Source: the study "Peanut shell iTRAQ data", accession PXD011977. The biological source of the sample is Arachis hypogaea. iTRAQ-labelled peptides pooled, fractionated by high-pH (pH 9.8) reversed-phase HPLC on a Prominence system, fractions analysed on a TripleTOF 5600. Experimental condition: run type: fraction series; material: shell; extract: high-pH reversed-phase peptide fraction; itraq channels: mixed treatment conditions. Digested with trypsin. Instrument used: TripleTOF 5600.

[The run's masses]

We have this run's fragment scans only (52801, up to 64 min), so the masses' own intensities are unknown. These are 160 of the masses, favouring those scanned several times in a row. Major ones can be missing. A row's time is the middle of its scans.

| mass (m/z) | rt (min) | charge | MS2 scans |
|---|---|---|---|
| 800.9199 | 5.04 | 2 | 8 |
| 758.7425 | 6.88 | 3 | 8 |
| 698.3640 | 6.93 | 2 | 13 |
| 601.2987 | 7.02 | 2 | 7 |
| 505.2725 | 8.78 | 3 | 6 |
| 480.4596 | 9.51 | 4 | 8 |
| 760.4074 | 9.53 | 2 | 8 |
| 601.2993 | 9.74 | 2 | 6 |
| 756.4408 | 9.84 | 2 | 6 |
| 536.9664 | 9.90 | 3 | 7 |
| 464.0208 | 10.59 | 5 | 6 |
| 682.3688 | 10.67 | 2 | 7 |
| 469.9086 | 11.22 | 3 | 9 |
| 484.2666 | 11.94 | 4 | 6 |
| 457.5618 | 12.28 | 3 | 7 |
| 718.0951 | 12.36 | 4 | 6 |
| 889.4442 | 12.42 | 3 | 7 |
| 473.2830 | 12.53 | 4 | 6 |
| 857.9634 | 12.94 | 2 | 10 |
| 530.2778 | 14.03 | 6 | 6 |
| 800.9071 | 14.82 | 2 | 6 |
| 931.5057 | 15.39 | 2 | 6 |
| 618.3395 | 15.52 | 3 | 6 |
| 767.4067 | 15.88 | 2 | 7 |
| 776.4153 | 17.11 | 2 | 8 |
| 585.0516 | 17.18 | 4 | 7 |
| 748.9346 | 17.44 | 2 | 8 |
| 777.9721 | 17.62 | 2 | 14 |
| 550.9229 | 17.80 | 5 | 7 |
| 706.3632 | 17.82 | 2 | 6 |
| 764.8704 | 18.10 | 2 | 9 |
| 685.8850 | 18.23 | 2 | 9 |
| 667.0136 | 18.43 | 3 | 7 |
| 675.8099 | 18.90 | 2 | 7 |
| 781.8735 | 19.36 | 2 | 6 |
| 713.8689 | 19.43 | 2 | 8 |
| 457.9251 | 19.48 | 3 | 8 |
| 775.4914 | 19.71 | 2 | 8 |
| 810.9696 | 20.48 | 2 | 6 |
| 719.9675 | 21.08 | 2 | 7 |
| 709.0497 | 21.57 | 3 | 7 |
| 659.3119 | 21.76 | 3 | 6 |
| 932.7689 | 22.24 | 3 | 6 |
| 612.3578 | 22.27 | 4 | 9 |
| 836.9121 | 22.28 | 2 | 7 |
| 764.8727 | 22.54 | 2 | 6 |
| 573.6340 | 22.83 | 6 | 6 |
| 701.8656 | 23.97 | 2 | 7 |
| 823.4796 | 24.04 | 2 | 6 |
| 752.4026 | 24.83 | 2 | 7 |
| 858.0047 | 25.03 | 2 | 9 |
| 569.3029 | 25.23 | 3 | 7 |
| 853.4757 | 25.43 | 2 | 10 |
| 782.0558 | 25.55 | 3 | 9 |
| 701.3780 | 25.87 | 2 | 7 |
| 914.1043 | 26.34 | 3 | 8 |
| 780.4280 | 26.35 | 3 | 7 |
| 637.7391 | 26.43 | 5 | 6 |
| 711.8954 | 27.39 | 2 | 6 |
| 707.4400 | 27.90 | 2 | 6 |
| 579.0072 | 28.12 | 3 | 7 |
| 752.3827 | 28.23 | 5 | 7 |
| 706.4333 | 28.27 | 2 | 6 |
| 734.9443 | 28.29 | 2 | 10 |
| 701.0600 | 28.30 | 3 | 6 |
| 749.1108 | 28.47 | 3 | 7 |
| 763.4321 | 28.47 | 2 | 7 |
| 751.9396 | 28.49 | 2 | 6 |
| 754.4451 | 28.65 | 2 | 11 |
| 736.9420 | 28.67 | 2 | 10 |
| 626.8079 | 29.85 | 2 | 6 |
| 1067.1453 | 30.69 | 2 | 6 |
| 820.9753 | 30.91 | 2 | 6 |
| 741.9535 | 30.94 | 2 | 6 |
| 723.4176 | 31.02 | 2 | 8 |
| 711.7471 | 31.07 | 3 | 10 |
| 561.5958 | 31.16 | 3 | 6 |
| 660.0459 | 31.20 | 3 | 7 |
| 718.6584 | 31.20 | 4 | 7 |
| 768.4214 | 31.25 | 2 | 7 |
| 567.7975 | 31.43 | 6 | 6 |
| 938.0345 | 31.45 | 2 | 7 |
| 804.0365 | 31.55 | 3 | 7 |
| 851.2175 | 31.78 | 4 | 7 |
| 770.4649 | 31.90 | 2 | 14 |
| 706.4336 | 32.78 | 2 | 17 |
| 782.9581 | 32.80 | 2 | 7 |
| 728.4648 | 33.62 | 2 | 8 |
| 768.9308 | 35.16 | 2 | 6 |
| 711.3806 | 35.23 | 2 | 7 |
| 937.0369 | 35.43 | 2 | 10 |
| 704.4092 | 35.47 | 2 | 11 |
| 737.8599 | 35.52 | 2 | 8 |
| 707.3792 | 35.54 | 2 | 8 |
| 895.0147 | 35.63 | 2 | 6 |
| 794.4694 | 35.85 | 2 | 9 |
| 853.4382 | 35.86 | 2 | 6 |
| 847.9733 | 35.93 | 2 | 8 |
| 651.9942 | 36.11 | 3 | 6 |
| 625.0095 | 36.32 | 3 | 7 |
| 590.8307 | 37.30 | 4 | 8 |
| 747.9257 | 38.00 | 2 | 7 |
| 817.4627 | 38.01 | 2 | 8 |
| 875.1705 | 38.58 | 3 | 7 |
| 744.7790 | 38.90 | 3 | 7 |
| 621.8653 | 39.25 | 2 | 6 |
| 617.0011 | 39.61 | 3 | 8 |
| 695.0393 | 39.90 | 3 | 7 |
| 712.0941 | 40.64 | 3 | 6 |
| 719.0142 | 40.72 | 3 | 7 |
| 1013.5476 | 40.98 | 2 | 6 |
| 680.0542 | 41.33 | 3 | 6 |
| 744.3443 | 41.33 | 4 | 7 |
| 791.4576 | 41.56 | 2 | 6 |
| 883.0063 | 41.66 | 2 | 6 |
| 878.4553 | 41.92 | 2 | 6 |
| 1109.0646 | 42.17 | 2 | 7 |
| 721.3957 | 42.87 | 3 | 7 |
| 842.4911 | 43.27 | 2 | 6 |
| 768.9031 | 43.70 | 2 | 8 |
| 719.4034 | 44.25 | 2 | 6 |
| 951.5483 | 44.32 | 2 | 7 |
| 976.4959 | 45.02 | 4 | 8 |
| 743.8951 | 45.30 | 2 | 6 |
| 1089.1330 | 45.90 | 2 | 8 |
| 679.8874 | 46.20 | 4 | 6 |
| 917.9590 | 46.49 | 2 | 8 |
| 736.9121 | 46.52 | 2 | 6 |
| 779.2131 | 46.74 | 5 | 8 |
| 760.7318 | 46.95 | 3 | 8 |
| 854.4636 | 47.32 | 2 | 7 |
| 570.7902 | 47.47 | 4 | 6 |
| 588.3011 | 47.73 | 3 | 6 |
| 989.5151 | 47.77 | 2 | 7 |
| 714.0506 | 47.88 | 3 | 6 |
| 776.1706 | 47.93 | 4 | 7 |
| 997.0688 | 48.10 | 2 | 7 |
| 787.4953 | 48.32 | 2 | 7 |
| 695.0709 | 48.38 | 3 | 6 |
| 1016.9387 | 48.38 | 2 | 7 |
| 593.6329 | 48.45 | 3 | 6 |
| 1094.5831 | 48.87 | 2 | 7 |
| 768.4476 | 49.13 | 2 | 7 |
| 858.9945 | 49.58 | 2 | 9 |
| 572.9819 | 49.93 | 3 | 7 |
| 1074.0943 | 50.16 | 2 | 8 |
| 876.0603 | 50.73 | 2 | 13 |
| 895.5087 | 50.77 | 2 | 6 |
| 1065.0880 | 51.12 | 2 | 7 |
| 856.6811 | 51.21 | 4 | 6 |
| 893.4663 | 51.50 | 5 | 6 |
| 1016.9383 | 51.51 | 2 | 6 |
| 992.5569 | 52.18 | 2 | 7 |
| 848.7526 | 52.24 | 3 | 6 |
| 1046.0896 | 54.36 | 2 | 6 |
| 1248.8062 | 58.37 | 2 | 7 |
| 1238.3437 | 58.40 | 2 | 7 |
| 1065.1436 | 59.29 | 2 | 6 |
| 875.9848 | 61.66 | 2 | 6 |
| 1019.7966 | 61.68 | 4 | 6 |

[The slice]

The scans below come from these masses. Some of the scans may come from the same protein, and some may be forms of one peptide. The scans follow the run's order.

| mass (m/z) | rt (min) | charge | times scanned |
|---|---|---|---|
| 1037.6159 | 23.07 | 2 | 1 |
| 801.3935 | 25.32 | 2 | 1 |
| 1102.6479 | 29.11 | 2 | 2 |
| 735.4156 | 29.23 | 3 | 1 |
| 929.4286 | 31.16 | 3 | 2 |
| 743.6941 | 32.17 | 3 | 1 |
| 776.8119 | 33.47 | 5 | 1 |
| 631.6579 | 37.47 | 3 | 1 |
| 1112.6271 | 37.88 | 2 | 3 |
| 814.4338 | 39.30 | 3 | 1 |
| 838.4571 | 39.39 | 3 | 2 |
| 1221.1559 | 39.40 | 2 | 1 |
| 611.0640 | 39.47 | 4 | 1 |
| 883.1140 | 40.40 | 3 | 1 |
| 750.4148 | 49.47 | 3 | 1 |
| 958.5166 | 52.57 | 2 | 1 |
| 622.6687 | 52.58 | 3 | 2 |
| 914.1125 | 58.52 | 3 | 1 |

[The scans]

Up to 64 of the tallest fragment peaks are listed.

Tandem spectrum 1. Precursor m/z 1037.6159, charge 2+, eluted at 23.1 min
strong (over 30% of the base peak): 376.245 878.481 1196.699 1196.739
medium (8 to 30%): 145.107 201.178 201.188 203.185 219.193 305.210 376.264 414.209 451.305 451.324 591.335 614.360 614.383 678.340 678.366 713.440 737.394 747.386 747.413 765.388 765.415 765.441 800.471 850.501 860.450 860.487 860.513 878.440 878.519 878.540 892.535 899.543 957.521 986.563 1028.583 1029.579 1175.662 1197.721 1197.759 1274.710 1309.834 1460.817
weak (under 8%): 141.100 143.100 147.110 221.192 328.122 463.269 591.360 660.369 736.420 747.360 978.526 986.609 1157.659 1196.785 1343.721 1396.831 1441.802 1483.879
Rank 1: [iTRAQ8plex]-ASQSSIPLSVSVYK[iTRAQ8plex]
Match confidence: 99%
Source protein: Mitochondrial glycoprotein (Ahy_B07g087860, A0A444YD64)
Annotated peaks:
451.324	y(1)
614.383	y(2)
713.440	y(3)
800.471	y(4)
899.543	y(5)
986.563	y(6)
1196.739	y(8)
1396.831	y(10)
1483.879	y(11)
376.245	b(1)
463.269	b(2)
591.335	b(3)
678.366	b(4)
765.415	b(5)
878.481	b(6)
1175.662	b(9)
1274.710	b(10)
1460.817	b(12)
660.369	b(4)-H2O
747.386	b(5)-H2O
860.487	b(6)-H2O
957.521	b(7)-H2O
1157.659	b(9)-H2O
1343.721	b(11)-H2O
1028.583	p-H2O++
305.210	whole tag

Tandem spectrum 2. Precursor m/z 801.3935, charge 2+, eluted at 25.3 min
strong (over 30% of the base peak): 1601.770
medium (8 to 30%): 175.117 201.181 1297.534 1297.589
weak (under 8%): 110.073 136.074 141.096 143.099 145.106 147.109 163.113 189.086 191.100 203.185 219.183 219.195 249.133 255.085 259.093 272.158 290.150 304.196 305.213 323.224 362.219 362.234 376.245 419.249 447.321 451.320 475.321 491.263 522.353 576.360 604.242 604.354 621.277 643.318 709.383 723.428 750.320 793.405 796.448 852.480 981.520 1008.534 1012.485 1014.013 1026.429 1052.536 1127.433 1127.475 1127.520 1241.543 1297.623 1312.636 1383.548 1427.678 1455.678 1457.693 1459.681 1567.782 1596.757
Rank 1: [iTRAQ8plex]-GLTFEEAMEDR
Match confidence: 99%
Source protein: Uncharacterized protein (Ahy_B09g094581, A0A444XBV6)
Annotated peaks:
175.117	y(1)
290.150	y(2)
621.277	y(5)
750.320	y(6)
1026.429	y(8)
1127.475	y(9)
362.234	b(1)
475.321	b(2)
576.360	b(3)
723.428	b(4)
852.480	b(5)
981.520	b(6)
1052.536	b(7)
1312.636	b(9)
1427.678	b(10)
604.242	y(5)-NH3
447.321	a(2)
305.213	whole tag

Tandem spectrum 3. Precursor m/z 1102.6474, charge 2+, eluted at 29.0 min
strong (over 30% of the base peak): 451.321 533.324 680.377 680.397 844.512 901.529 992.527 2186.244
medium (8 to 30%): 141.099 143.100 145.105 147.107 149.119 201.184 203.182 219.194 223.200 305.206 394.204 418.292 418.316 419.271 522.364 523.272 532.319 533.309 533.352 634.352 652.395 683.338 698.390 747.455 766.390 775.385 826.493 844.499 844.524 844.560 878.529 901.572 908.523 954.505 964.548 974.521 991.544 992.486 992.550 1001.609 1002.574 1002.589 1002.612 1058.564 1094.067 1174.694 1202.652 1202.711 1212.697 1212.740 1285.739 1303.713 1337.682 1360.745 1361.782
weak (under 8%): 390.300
Rank 1: [iTRAQ8plex]-LDFPTNPITGPPQAK[iTRAQ8plex]
Match confidence: 99%
Source protein: Monocopper oxidase-like protein (Ahy_A01g002755, A0A445ERA8)
Annotated peaks:
451.321	y(1)
522.364	y(2)
747.455	y(4)
844.524	y(5)
901.529	y(6)
1002.589	y(7)
1212.740	y(9)
418.292	b(1)
533.324	b(2)
680.397	b(3)
992.527	b(6)
1202.652	b(8)
1303.713	b(9)
1360.745	b(10)
974.521	b(6)-H2O
390.300	a(1)
652.395	a(3)

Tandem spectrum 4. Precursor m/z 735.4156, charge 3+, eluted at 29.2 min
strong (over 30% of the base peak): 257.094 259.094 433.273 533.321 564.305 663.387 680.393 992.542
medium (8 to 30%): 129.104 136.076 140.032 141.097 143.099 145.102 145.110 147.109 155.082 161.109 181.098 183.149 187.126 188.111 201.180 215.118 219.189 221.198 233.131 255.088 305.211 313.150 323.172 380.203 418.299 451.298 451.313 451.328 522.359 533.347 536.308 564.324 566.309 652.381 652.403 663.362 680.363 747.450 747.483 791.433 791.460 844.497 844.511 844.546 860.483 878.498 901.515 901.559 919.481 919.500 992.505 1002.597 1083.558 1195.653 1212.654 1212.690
The same neutral mass as scan 3, at another charge and at about the same time. Recurring here: scan 3's b(1), b(2), b(3), b(6), y(1), y(2), y(5) and y(7).
Rank 1: [iTRAQ8plex]-LDFPTNPITGPPQAK[iTRAQ8plex]
Match confidence: 99%
Source protein: Monocopper oxidase-like protein (Ahy_A01g002755, A0A445ERA8)
Annotated peaks:
451.313	y(1)
522.359	y(2)
747.483	y(4)
844.511	y(5)
901.559	y(6)
1002.597	y(7)
418.299	b(1)
533.321	b(2)
680.393	b(3)
878.498	b(5)
992.542	b(6)
860.483	b(5)-H2O
652.403	a(3)
313.150	internal-PTN
323.172	internal-PPQ

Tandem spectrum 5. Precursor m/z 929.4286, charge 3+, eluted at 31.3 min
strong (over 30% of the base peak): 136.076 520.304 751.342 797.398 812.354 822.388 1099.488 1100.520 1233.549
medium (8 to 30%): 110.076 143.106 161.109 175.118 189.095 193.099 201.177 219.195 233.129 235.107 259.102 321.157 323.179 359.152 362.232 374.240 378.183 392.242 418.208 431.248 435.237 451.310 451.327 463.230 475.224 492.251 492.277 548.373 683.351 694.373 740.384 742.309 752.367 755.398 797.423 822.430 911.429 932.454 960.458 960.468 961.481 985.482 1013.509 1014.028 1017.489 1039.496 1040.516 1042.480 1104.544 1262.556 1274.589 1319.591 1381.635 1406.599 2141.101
Rank 1: [iTRAQ8plex]-SGAYGGYGSEFSGYGGYAGAMGPYR
Match confidence: 99%
Source protein: RRM domain-containing protein (Ahy_B05g074493, A0A444YZC7)
Annotated peaks:
175.118	y(1)
435.237	y(3)
492.251	y(4)
751.342	y(7)
822.388	y(8)
1042.480	y(10)
1099.488	y(11)
1262.556	y(12)
1319.591	y(13)
1406.599	y(14)
392.242	b(1)
520.304	b(3)
683.351	b(4)
740.384	b(5)
797.398	b(6)
960.468	b(7)
1017.489	b(8)
1104.544	b(9)
1233.549	b(10)
321.157	y(2)-NH3
418.208	y(3)-NH3
475.224	y(4)-NH3
431.248	b(2)-H2O
235.107	internal-AY
136.076	Y immonium

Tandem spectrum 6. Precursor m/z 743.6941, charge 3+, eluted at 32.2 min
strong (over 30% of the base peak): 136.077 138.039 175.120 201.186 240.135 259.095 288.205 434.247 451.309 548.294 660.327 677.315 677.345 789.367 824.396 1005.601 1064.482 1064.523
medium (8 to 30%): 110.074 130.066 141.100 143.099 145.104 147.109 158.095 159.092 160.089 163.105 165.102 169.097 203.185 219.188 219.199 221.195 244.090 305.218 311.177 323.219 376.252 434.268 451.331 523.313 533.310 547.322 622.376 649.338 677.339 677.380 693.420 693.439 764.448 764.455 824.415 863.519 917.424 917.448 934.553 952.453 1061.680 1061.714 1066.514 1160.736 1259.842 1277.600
Rank 1: [iTRAQ8plex]-ENEFQNVFQENEELR
Match confidence: 99%
Source protein: WEB family protein (Ahy_A05g024893, A0A445D6Z3)
Annotated peaks:
175.120	y(1)
288.205	y(2)
660.327	y(5)
789.367	y(6)
917.424	y(7)
1064.482	y(8)
1277.600	y(10)
434.247	b(1)
548.294	b(2)
677.339	b(3)
824.415	b(4)
952.453	b(5)
1066.514	b(6)
158.095	y(1)-NH3
649.338	a(3)

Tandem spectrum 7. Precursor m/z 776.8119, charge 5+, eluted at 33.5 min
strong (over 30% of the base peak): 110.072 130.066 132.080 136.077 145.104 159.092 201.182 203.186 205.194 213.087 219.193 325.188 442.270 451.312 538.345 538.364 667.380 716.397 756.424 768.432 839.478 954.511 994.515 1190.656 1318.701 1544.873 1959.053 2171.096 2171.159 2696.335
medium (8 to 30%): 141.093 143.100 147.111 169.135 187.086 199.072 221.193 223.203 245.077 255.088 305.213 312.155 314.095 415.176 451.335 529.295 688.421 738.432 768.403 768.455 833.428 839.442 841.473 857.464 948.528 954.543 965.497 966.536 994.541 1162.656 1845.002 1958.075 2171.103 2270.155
Rank 1: [iTRAQ8plex]-HSVGATHPVQLIHYNPDVLDESVLWTESK[iTRAQ8plex]
Match confidence: 99%
Source protein: Ricin B lectin domain-containing protein (Ahy_B06g084328, A0A444YRM3)
Annotated peaks:
451.312	y(1)
538.345	y(2)
667.380	y(3)
768.432	y(4)
954.511	y(5)
442.270	b(1)
529.295	b(2)
756.424	b(5)
857.464	b(6)
994.541	b(7)
1190.656	b(9)
1318.701	b(10)
716.397	b(11)++
1544.873	b(12)
841.473	b(13)++
1845.002	b(14)
1959.053	b(15)
2171.103	b(17)
2270.155	b(18)
833.428	b(20)+++
325.188	y(3)-H2O++
738.432	b(5)-H2O
839.478	b(6)-H2O
2696.335	b(22)-H2O
966.536	a(7)
1162.656	a(9)
213.087	internal-PD
110.072	H immonium
136.077	Y immonium
159.092	W immonium

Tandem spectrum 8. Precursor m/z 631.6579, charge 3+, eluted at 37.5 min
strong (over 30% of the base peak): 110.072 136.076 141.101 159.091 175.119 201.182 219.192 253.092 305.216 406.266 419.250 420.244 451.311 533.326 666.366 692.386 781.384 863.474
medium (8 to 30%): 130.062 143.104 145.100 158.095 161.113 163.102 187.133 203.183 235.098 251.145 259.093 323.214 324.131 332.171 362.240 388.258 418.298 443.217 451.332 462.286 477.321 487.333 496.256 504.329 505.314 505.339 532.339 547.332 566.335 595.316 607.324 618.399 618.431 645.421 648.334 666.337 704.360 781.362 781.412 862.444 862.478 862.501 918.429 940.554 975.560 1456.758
Rank 1: [iTRAQ8plex]-TVLEDLHDAVSFSR
Match confidence: 99%
Source protein: Protein misato (Ahy_A07g031566, A0A445C4C6)
Annotated peaks:
175.119	y(1)
496.256	y(4)
595.316	y(5)
666.366	y(6)
781.384	y(7)
918.429	y(8)
406.266	b(1)
862.478	b(5)
975.560	b(6)
158.095	y(1)-NH3
648.334	y(6)-H2O
324.131	internal-HDA
110.072	H immonium

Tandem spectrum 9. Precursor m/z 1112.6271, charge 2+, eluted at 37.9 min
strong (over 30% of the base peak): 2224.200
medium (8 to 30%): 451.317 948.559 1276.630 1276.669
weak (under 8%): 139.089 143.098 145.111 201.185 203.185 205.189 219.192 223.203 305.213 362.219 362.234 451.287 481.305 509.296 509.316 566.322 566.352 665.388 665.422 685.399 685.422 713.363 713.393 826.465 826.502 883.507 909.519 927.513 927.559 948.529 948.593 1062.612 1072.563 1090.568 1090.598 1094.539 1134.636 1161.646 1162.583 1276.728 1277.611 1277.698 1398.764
Rank 1: [iTRAQ8plex]-GFGFITYADPSVVDK[iTRAQ8plex]
Match confidence: 99%
Source protein: RRM domain-containing protein (Ahy_B05g074493, A0A444YZC7)
Annotated peaks:
451.317	y(1)
566.352	y(2)
665.422	y(3)
948.559	y(6)
1134.636	y(8)
1398.764	y(10)
362.234	b(1)
509.296	b(2)
566.322	b(3)
713.393	b(4)
826.465	b(5)
927.513	b(6)
1090.598	b(7)
1161.646	b(8)
1276.669	b(9)
909.519	b(6)-H2O
1072.563	b(7)-H2O
481.305	a(2)
685.399	a(4)
305.213	whole tag

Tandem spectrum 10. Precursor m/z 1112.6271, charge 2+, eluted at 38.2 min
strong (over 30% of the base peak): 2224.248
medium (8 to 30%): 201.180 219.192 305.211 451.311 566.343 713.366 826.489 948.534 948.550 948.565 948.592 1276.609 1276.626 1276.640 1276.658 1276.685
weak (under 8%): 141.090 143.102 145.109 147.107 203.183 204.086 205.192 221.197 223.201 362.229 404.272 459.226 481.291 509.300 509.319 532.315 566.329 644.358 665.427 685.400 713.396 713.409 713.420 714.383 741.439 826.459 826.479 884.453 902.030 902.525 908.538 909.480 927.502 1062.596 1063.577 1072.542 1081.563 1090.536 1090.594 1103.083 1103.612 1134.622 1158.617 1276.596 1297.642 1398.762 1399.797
The same precursor as scan 9 and at about the same time. The peaks in common include scan 9's b(5), b(7), b(9), y(1), y(2), y(6), y(8) and y(10).
Rank 1: [iTRAQ8plex]-GFGFITYADPSVVDK[iTRAQ8plex]
Match confidence: 99%
Source protein: RRM domain-containing protein (Ahy_B05g074493, A0A444YZC7)
Annotated peaks:
451.311	y(1)
566.343	y(2)
948.565	y(6)
1063.577	y(7)
1134.622	y(8)
1398.762	y(10)
362.229	b(1)
509.300	b(2)
566.329	b(3)
713.396	b(4)
826.479	b(5)
1090.594	b(7)
1276.658	b(9)
685.400	a(4)
1062.596	a(7)
1103.612	p-H2O++
305.211	whole tag

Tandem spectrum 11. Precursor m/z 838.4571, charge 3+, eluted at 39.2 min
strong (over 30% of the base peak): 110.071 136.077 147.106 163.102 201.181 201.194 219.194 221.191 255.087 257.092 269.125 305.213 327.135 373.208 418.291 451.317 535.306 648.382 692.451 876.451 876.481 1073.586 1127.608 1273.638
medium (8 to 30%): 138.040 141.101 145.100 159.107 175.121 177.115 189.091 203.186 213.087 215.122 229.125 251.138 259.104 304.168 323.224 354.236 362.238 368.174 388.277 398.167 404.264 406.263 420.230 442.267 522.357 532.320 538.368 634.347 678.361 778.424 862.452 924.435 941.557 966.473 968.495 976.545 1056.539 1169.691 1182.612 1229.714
Rank 1: [iTRAQ8plex]-TELPMPDNALFC[Carbamidomethyl]GALQK[iTRAQ8plex]
Match confidence: 99%
Source protein: Monocopper oxidase-like protein (Ahy_A01g002755, A0A445ERA8)
Annotated peaks:
451.317	y(1)
692.451	y(3)
1127.608	y(7)
406.263	b(1)
535.306	b(2)
648.382	b(3)
876.481	b(5)
1273.638	b(9)
876.451	y(13)-NH3++
398.167	internal-PDNA
305.213	whole tag

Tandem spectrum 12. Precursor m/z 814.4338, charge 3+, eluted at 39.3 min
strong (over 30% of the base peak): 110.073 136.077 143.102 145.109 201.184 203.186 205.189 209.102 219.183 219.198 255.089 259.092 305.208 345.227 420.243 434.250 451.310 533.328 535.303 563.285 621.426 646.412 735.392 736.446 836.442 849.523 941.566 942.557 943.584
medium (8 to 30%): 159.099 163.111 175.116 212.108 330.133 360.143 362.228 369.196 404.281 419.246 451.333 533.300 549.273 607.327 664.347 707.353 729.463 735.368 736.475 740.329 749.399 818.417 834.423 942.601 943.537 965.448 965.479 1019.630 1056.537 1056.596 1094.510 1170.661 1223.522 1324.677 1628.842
Rank 1: [iTRAQ8plex]-EETATEEEAQGIIDGLK[iTRAQ8plex]
Match confidence: 99%
Source protein: Phosphoinositide phospholipase C (Ahy_A10g049788, A0A445B7X5)
Annotated peaks:
451.310	y(1)
621.426	y(3)
736.446	y(4)
849.523	y(5)
1019.630	y(7)
434.250	b(1)
664.347	b(3)
735.392	b(4)
836.442	b(5)
965.479	b(6)
1094.510	b(7)
818.417	b(5)-H2O
535.303	a(2)
305.208	whole tag

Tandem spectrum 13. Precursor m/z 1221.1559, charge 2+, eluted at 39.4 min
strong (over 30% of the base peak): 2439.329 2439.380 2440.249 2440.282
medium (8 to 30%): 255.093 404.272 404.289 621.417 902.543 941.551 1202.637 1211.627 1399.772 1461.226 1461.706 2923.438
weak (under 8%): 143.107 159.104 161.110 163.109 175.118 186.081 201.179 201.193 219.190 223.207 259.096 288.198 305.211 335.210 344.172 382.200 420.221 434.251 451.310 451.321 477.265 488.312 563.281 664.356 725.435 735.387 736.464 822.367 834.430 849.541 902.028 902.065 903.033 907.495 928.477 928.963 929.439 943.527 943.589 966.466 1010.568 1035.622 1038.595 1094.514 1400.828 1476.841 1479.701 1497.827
The same neutral mass as scan 12, in a different charge state and at about the same time. The peaks in common include that scan's b(1), b(3), b(4), b(7), y(1), y(3) and y(5).
Rank 1: [iTRAQ8plex]-EETATEEEAQGIIDGLK[iTRAQ8plex]
Match confidence: 90%
Source protein: Phosphoinositide phospholipase C (Ahy_A10g049788, A0A445B7X5)
Annotated peaks:
451.321	y(1)
621.417	y(3)
736.464	y(4)
849.541	y(5)
1476.841	y(11)
434.251	b(1)
664.356	b(3)
735.387	b(4)
1094.514	b(7)
1479.701	b(11)

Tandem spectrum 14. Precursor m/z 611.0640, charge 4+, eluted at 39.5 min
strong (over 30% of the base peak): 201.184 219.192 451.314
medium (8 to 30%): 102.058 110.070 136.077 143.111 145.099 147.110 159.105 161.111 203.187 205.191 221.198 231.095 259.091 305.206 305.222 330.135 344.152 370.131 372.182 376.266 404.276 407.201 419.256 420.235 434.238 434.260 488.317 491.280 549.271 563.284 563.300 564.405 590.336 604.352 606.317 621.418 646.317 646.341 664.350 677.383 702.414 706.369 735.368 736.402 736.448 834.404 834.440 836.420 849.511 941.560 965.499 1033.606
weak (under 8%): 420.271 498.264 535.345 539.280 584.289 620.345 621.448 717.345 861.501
Same neutral mass as scan 12, in a different charge state and at about the same time. Recurring here: scan 12's b(1), b(3), y(1), y(3) and y(4).
Rank 1: [iTRAQ8plex]-EETATEEEAQGIIDGLK[iTRAQ8plex]
Match confidence: 99%
Source protein: Phosphoinositide phospholipase C (Ahy_A10g049788, A0A445B7X5)
Annotated peaks:
451.314	y(1)
564.405	y(2)
621.418	y(3)
736.448	y(4)
434.260	b(1)
563.300	b(2)
664.350	b(3)
836.420	b(5)
646.341	b(3)-H2O

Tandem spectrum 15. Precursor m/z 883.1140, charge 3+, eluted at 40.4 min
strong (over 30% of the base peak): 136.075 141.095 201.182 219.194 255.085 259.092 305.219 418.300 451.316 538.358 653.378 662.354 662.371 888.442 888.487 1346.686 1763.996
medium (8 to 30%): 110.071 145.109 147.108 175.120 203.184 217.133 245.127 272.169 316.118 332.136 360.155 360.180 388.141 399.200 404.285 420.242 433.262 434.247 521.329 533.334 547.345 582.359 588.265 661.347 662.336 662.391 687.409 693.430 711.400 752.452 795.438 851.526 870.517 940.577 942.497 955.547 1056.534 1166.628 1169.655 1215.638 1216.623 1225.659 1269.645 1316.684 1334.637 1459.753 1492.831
Rank 1: [iTRAQ8plex]-ELDPEPFDSFGEEVVDSK[iTRAQ8plex]
Match confidence: 99%
Source protein: WEB family protein (Ahy_A05g024893, A0A445D6Z3)
Annotated peaks:
451.316	y(1)
538.358	y(2)
653.378	y(3)
752.452	y(4)
851.526	y(5)
1166.628	y(8)
434.247	b(1)
547.345	b(2)
662.371	b(3)
1334.637	b(9)
521.329	y(2)-NH3

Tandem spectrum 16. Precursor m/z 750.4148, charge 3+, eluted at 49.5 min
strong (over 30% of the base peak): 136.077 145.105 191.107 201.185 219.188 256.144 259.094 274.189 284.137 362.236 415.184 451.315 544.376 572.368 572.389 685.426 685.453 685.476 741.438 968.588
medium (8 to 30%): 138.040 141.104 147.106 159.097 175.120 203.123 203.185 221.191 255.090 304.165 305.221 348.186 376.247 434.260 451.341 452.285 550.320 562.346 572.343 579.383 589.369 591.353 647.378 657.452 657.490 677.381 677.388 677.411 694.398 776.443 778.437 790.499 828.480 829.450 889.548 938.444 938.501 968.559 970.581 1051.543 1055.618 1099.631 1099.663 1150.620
Rank 1: [iTRAQ8plex]-GPILPWMVLEDDQK[iTRAQ8plex]
Match confidence: 99%
Source protein: Threonylcarbamoyl-AMP synthase (Ahy_B06g084764, A0A444YSP6)
Annotated peaks:
451.315	y(1)
579.383	y(2)
694.398	y(3)
1051.543	y(6)
1150.620	y(7)
362.236	b(1)
572.368	b(3)
685.453	b(4)
968.588	b(6)
1099.631	b(7)
562.346	y(2)-NH3
677.381	y(3)-NH3
544.376	a(3)

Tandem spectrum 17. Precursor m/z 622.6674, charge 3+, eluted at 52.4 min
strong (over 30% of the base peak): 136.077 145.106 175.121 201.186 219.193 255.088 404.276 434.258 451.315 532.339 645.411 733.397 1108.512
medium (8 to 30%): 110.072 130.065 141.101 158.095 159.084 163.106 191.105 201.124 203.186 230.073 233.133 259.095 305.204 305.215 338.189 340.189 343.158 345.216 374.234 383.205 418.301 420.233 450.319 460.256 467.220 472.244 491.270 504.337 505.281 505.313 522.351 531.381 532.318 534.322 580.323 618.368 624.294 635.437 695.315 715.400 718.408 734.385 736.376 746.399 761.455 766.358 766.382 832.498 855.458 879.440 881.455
Rank 1: [iTRAQ8plex]-VQLINDLADIEYR
Match confidence: 99%
Source protein: AAA+ ATPase domain-containing protein (Ahy_Scaffold5g107798, A0A444WQ76)
Annotated peaks:
175.121	y(1)
467.220	y(3)
695.315	y(5)
766.382	y(6)
879.440	y(7)
1108.512	y(9)
404.276	b(1)
532.339	b(2)
645.411	b(3)
158.095	y(1)-NH3
504.337	a(2)
343.158	internal-IND
136.077	Y immonium

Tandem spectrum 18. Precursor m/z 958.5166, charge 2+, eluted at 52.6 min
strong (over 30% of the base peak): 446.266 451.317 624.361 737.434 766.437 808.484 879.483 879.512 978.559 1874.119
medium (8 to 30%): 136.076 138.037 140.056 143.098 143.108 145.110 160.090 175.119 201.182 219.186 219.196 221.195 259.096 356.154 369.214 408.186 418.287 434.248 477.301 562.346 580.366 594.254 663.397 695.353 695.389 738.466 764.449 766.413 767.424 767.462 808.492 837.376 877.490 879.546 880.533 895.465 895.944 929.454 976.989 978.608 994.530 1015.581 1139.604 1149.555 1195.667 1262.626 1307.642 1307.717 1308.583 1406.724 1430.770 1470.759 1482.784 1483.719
Rank 1: [iTRAQ8plex]-ESEAFAGVLFDSLAR
Match confidence: 50%
Alternatives: [iTRAQ8plex]-GQASTATDADLEK[iTRAQ8plex] via the M+1 peak 10%
Source protein: Uncharacterized protein (Ahy_A08g041038, A0A445C1E8), if the peptide is right
Annotated peaks, taking the likeliest candidate:
175.119	y(1)
446.266	y(4)
1195.667	y(11)
1482.784	y(14)
434.248	b(1)
1470.759	b(11)

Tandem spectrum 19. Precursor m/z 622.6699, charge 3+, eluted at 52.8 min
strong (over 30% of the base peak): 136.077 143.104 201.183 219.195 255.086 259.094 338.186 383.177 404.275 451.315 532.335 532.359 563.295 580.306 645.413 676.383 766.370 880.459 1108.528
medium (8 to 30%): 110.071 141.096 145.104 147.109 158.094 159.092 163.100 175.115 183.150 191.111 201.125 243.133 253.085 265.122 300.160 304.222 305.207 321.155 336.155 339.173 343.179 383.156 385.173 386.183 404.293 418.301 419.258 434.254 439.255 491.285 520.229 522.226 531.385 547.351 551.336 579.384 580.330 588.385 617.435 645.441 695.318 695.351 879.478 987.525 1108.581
The same precursor as scan 17 and at about the same time. Shared peaks include that scan's b(1), b(2), b(3), y(6) and y(9).
Rank 1: [iTRAQ8plex]-VQLINDLADIEYR
Match confidence: 99%
Source protein: AAA+ ATPase domain-containing protein (Ahy_Scaffold5g107798, A0A444WQ76)
Annotated peaks:
338.186	y(2)
580.306	y(4)
766.370	y(6)
1108.528	y(9)
404.275	b(1)
532.335	b(2)
645.413	b(3)
158.094	y(1)-NH3
321.155	y(2)-NH3
617.435	a(3)
136.077	Y immonium

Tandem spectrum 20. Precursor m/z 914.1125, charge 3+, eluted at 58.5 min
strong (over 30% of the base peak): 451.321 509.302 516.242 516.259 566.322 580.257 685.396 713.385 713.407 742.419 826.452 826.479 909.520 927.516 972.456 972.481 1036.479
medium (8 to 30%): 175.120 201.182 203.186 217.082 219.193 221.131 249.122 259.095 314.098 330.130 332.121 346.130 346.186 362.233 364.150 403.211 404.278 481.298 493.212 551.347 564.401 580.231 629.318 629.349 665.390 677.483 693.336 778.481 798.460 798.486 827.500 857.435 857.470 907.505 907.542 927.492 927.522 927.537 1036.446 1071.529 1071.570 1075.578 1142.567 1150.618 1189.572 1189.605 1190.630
Rank 1: [iTRAQ8plex]-GFGFITFDSEEAVDDLLSM[Oxidation]GNR
Match confidence: 99%
Source protein: RRM domain-containing protein (Ahy_B05g074493, A0A444YZC7)
Annotated peaks:
175.120	y(1)
346.186	y(3)
493.212	y(4)
580.257	y(5)
693.336	y(6)
1036.479	y(9)
362.233	b(1)
509.302	b(2)
566.322	b(3)
713.385	b(4)
826.479	b(5)
927.522	b(6)
1189.605	b(8)
742.419	y(7)-CH4SO
1189.572	y(11)-NH3
909.520	b(6)-H2O
685.396	a(4)
330.130	internal-EEA
364.150	internal-TFD

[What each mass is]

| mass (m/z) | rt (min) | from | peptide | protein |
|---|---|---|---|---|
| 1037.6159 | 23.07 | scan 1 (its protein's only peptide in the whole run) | [iTRAQ8plex]-ASQSSIPLSVSVYK[iTRAQ8plex] | Mitochondrial glycoprotein (A0A444YD64) (rests on one peptide) |
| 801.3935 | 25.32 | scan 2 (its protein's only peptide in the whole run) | [iTRAQ8plex]-GLTFEEAMEDR | Uncharacterized protein (A0A444XBV6) (rests on one peptide) |
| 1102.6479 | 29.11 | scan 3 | [iTRAQ8plex]-LDFPTNPITGPPQAK[iTRAQ8plex] | Monocopper oxidase-like protein (A0A445ERA8) |
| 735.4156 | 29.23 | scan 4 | [iTRAQ8plex]-LDFPTNPITGPPQAK[iTRAQ8plex] | Monocopper oxidase-like protein (A0A445ERA8) |
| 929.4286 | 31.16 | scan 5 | [iTRAQ8plex]-SGAYGGYGSEFSGYGGYAGAMGPYR | RRM domain-containing protein (A0A444YZC7) |
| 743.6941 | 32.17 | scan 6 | [iTRAQ8plex]-ENEFQNVFQENEELR | WEB family protein (A0A445D6Z3) |
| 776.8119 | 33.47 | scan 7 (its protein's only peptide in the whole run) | [iTRAQ8plex]-HSVGATHPVQLIHYNPDVLDESVLWTESK[iTRAQ8plex] | Ricin B lectin domain-containing protein (A0A444YRM3) (rests on one peptide) |
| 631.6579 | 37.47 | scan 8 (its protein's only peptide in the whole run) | [iTRAQ8plex]-TVLEDLHDAVSFSR | Protein misato (A0A445C4C6) (rests on one peptide) |
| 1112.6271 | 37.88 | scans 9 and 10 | [iTRAQ8plex]-GFGFITYADPSVVDK[iTRAQ8plex] | RRM domain-containing protein (A0A444YZC7) |
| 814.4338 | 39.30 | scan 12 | [iTRAQ8plex]-EETATEEEAQGIIDGLK[iTRAQ8plex] | Phosphoinositide phospholipase C (A0A445B7X5) |
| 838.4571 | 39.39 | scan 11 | [iTRAQ8plex]-TELPMPDNALFC[Carbamidomethyl]GALQK[iTRAQ8plex] | Monocopper oxidase-like protein (A0A445ERA8) |
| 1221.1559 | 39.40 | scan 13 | [iTRAQ8plex]-EETATEEEAQGIIDGLK[iTRAQ8plex] | Phosphoinositide phospholipase C (A0A445B7X5) |
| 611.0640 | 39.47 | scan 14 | [iTRAQ8plex]-EETATEEEAQGIIDGLK[iTRAQ8plex] | Phosphoinositide phospholipase C (A0A445B7X5) |
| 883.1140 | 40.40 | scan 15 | [iTRAQ8plex]-ELDPEPFDSFGEEVVDSK[iTRAQ8plex] | WEB family protein (A0A445D6Z3) |
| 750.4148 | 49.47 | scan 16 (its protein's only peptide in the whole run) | [iTRAQ8plex]-GPILPWMVLEDDQK[iTRAQ8plex] | Threonylcarbamoyl-AMP synthase (A0A444YSP6) (rests on one peptide) |
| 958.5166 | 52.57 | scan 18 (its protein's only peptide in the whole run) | [iTRAQ8plex]-ESEAFAGVLFDSLAR (uncertain) | Uncharacterized protein (A0A445C1E8), if the peptide is right (rests on one peptide) |
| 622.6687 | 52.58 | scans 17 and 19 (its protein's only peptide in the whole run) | [iTRAQ8plex]-VQLINDLADIEYR | AAA+ ATPase domain-containing protein (A0A444WQ76) (rests on one peptide) |
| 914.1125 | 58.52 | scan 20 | [iTRAQ8plex]-GFGFITFDSEEAVDDLLSM[Oxidation]GNR | RRM domain-containing protein (A0A444YZC7) |

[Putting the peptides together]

- Scans 3, 4 and 11: 2 peptides of Monocopper oxidase-like protein (Ahy_A01g002755, A0A445ERA8). These scans cover residues 418-432 and 543-559 of its 594 residues.
- Scans 5, 9, 10 and 20: 3 peptides of RRM domain-containing protein (Ahy_B05g074493, A0A444YZC7). These scans cover residues 2316-2330, 2404-2425 and 2490-2514 of its 2781 residues.
- Scans 6 and 15: 2 peptides of WEB family protein (Ahy_A05g024893, A0A445D6Z3). These scans cover residues 654-668 and 777-794 of its 846 residues.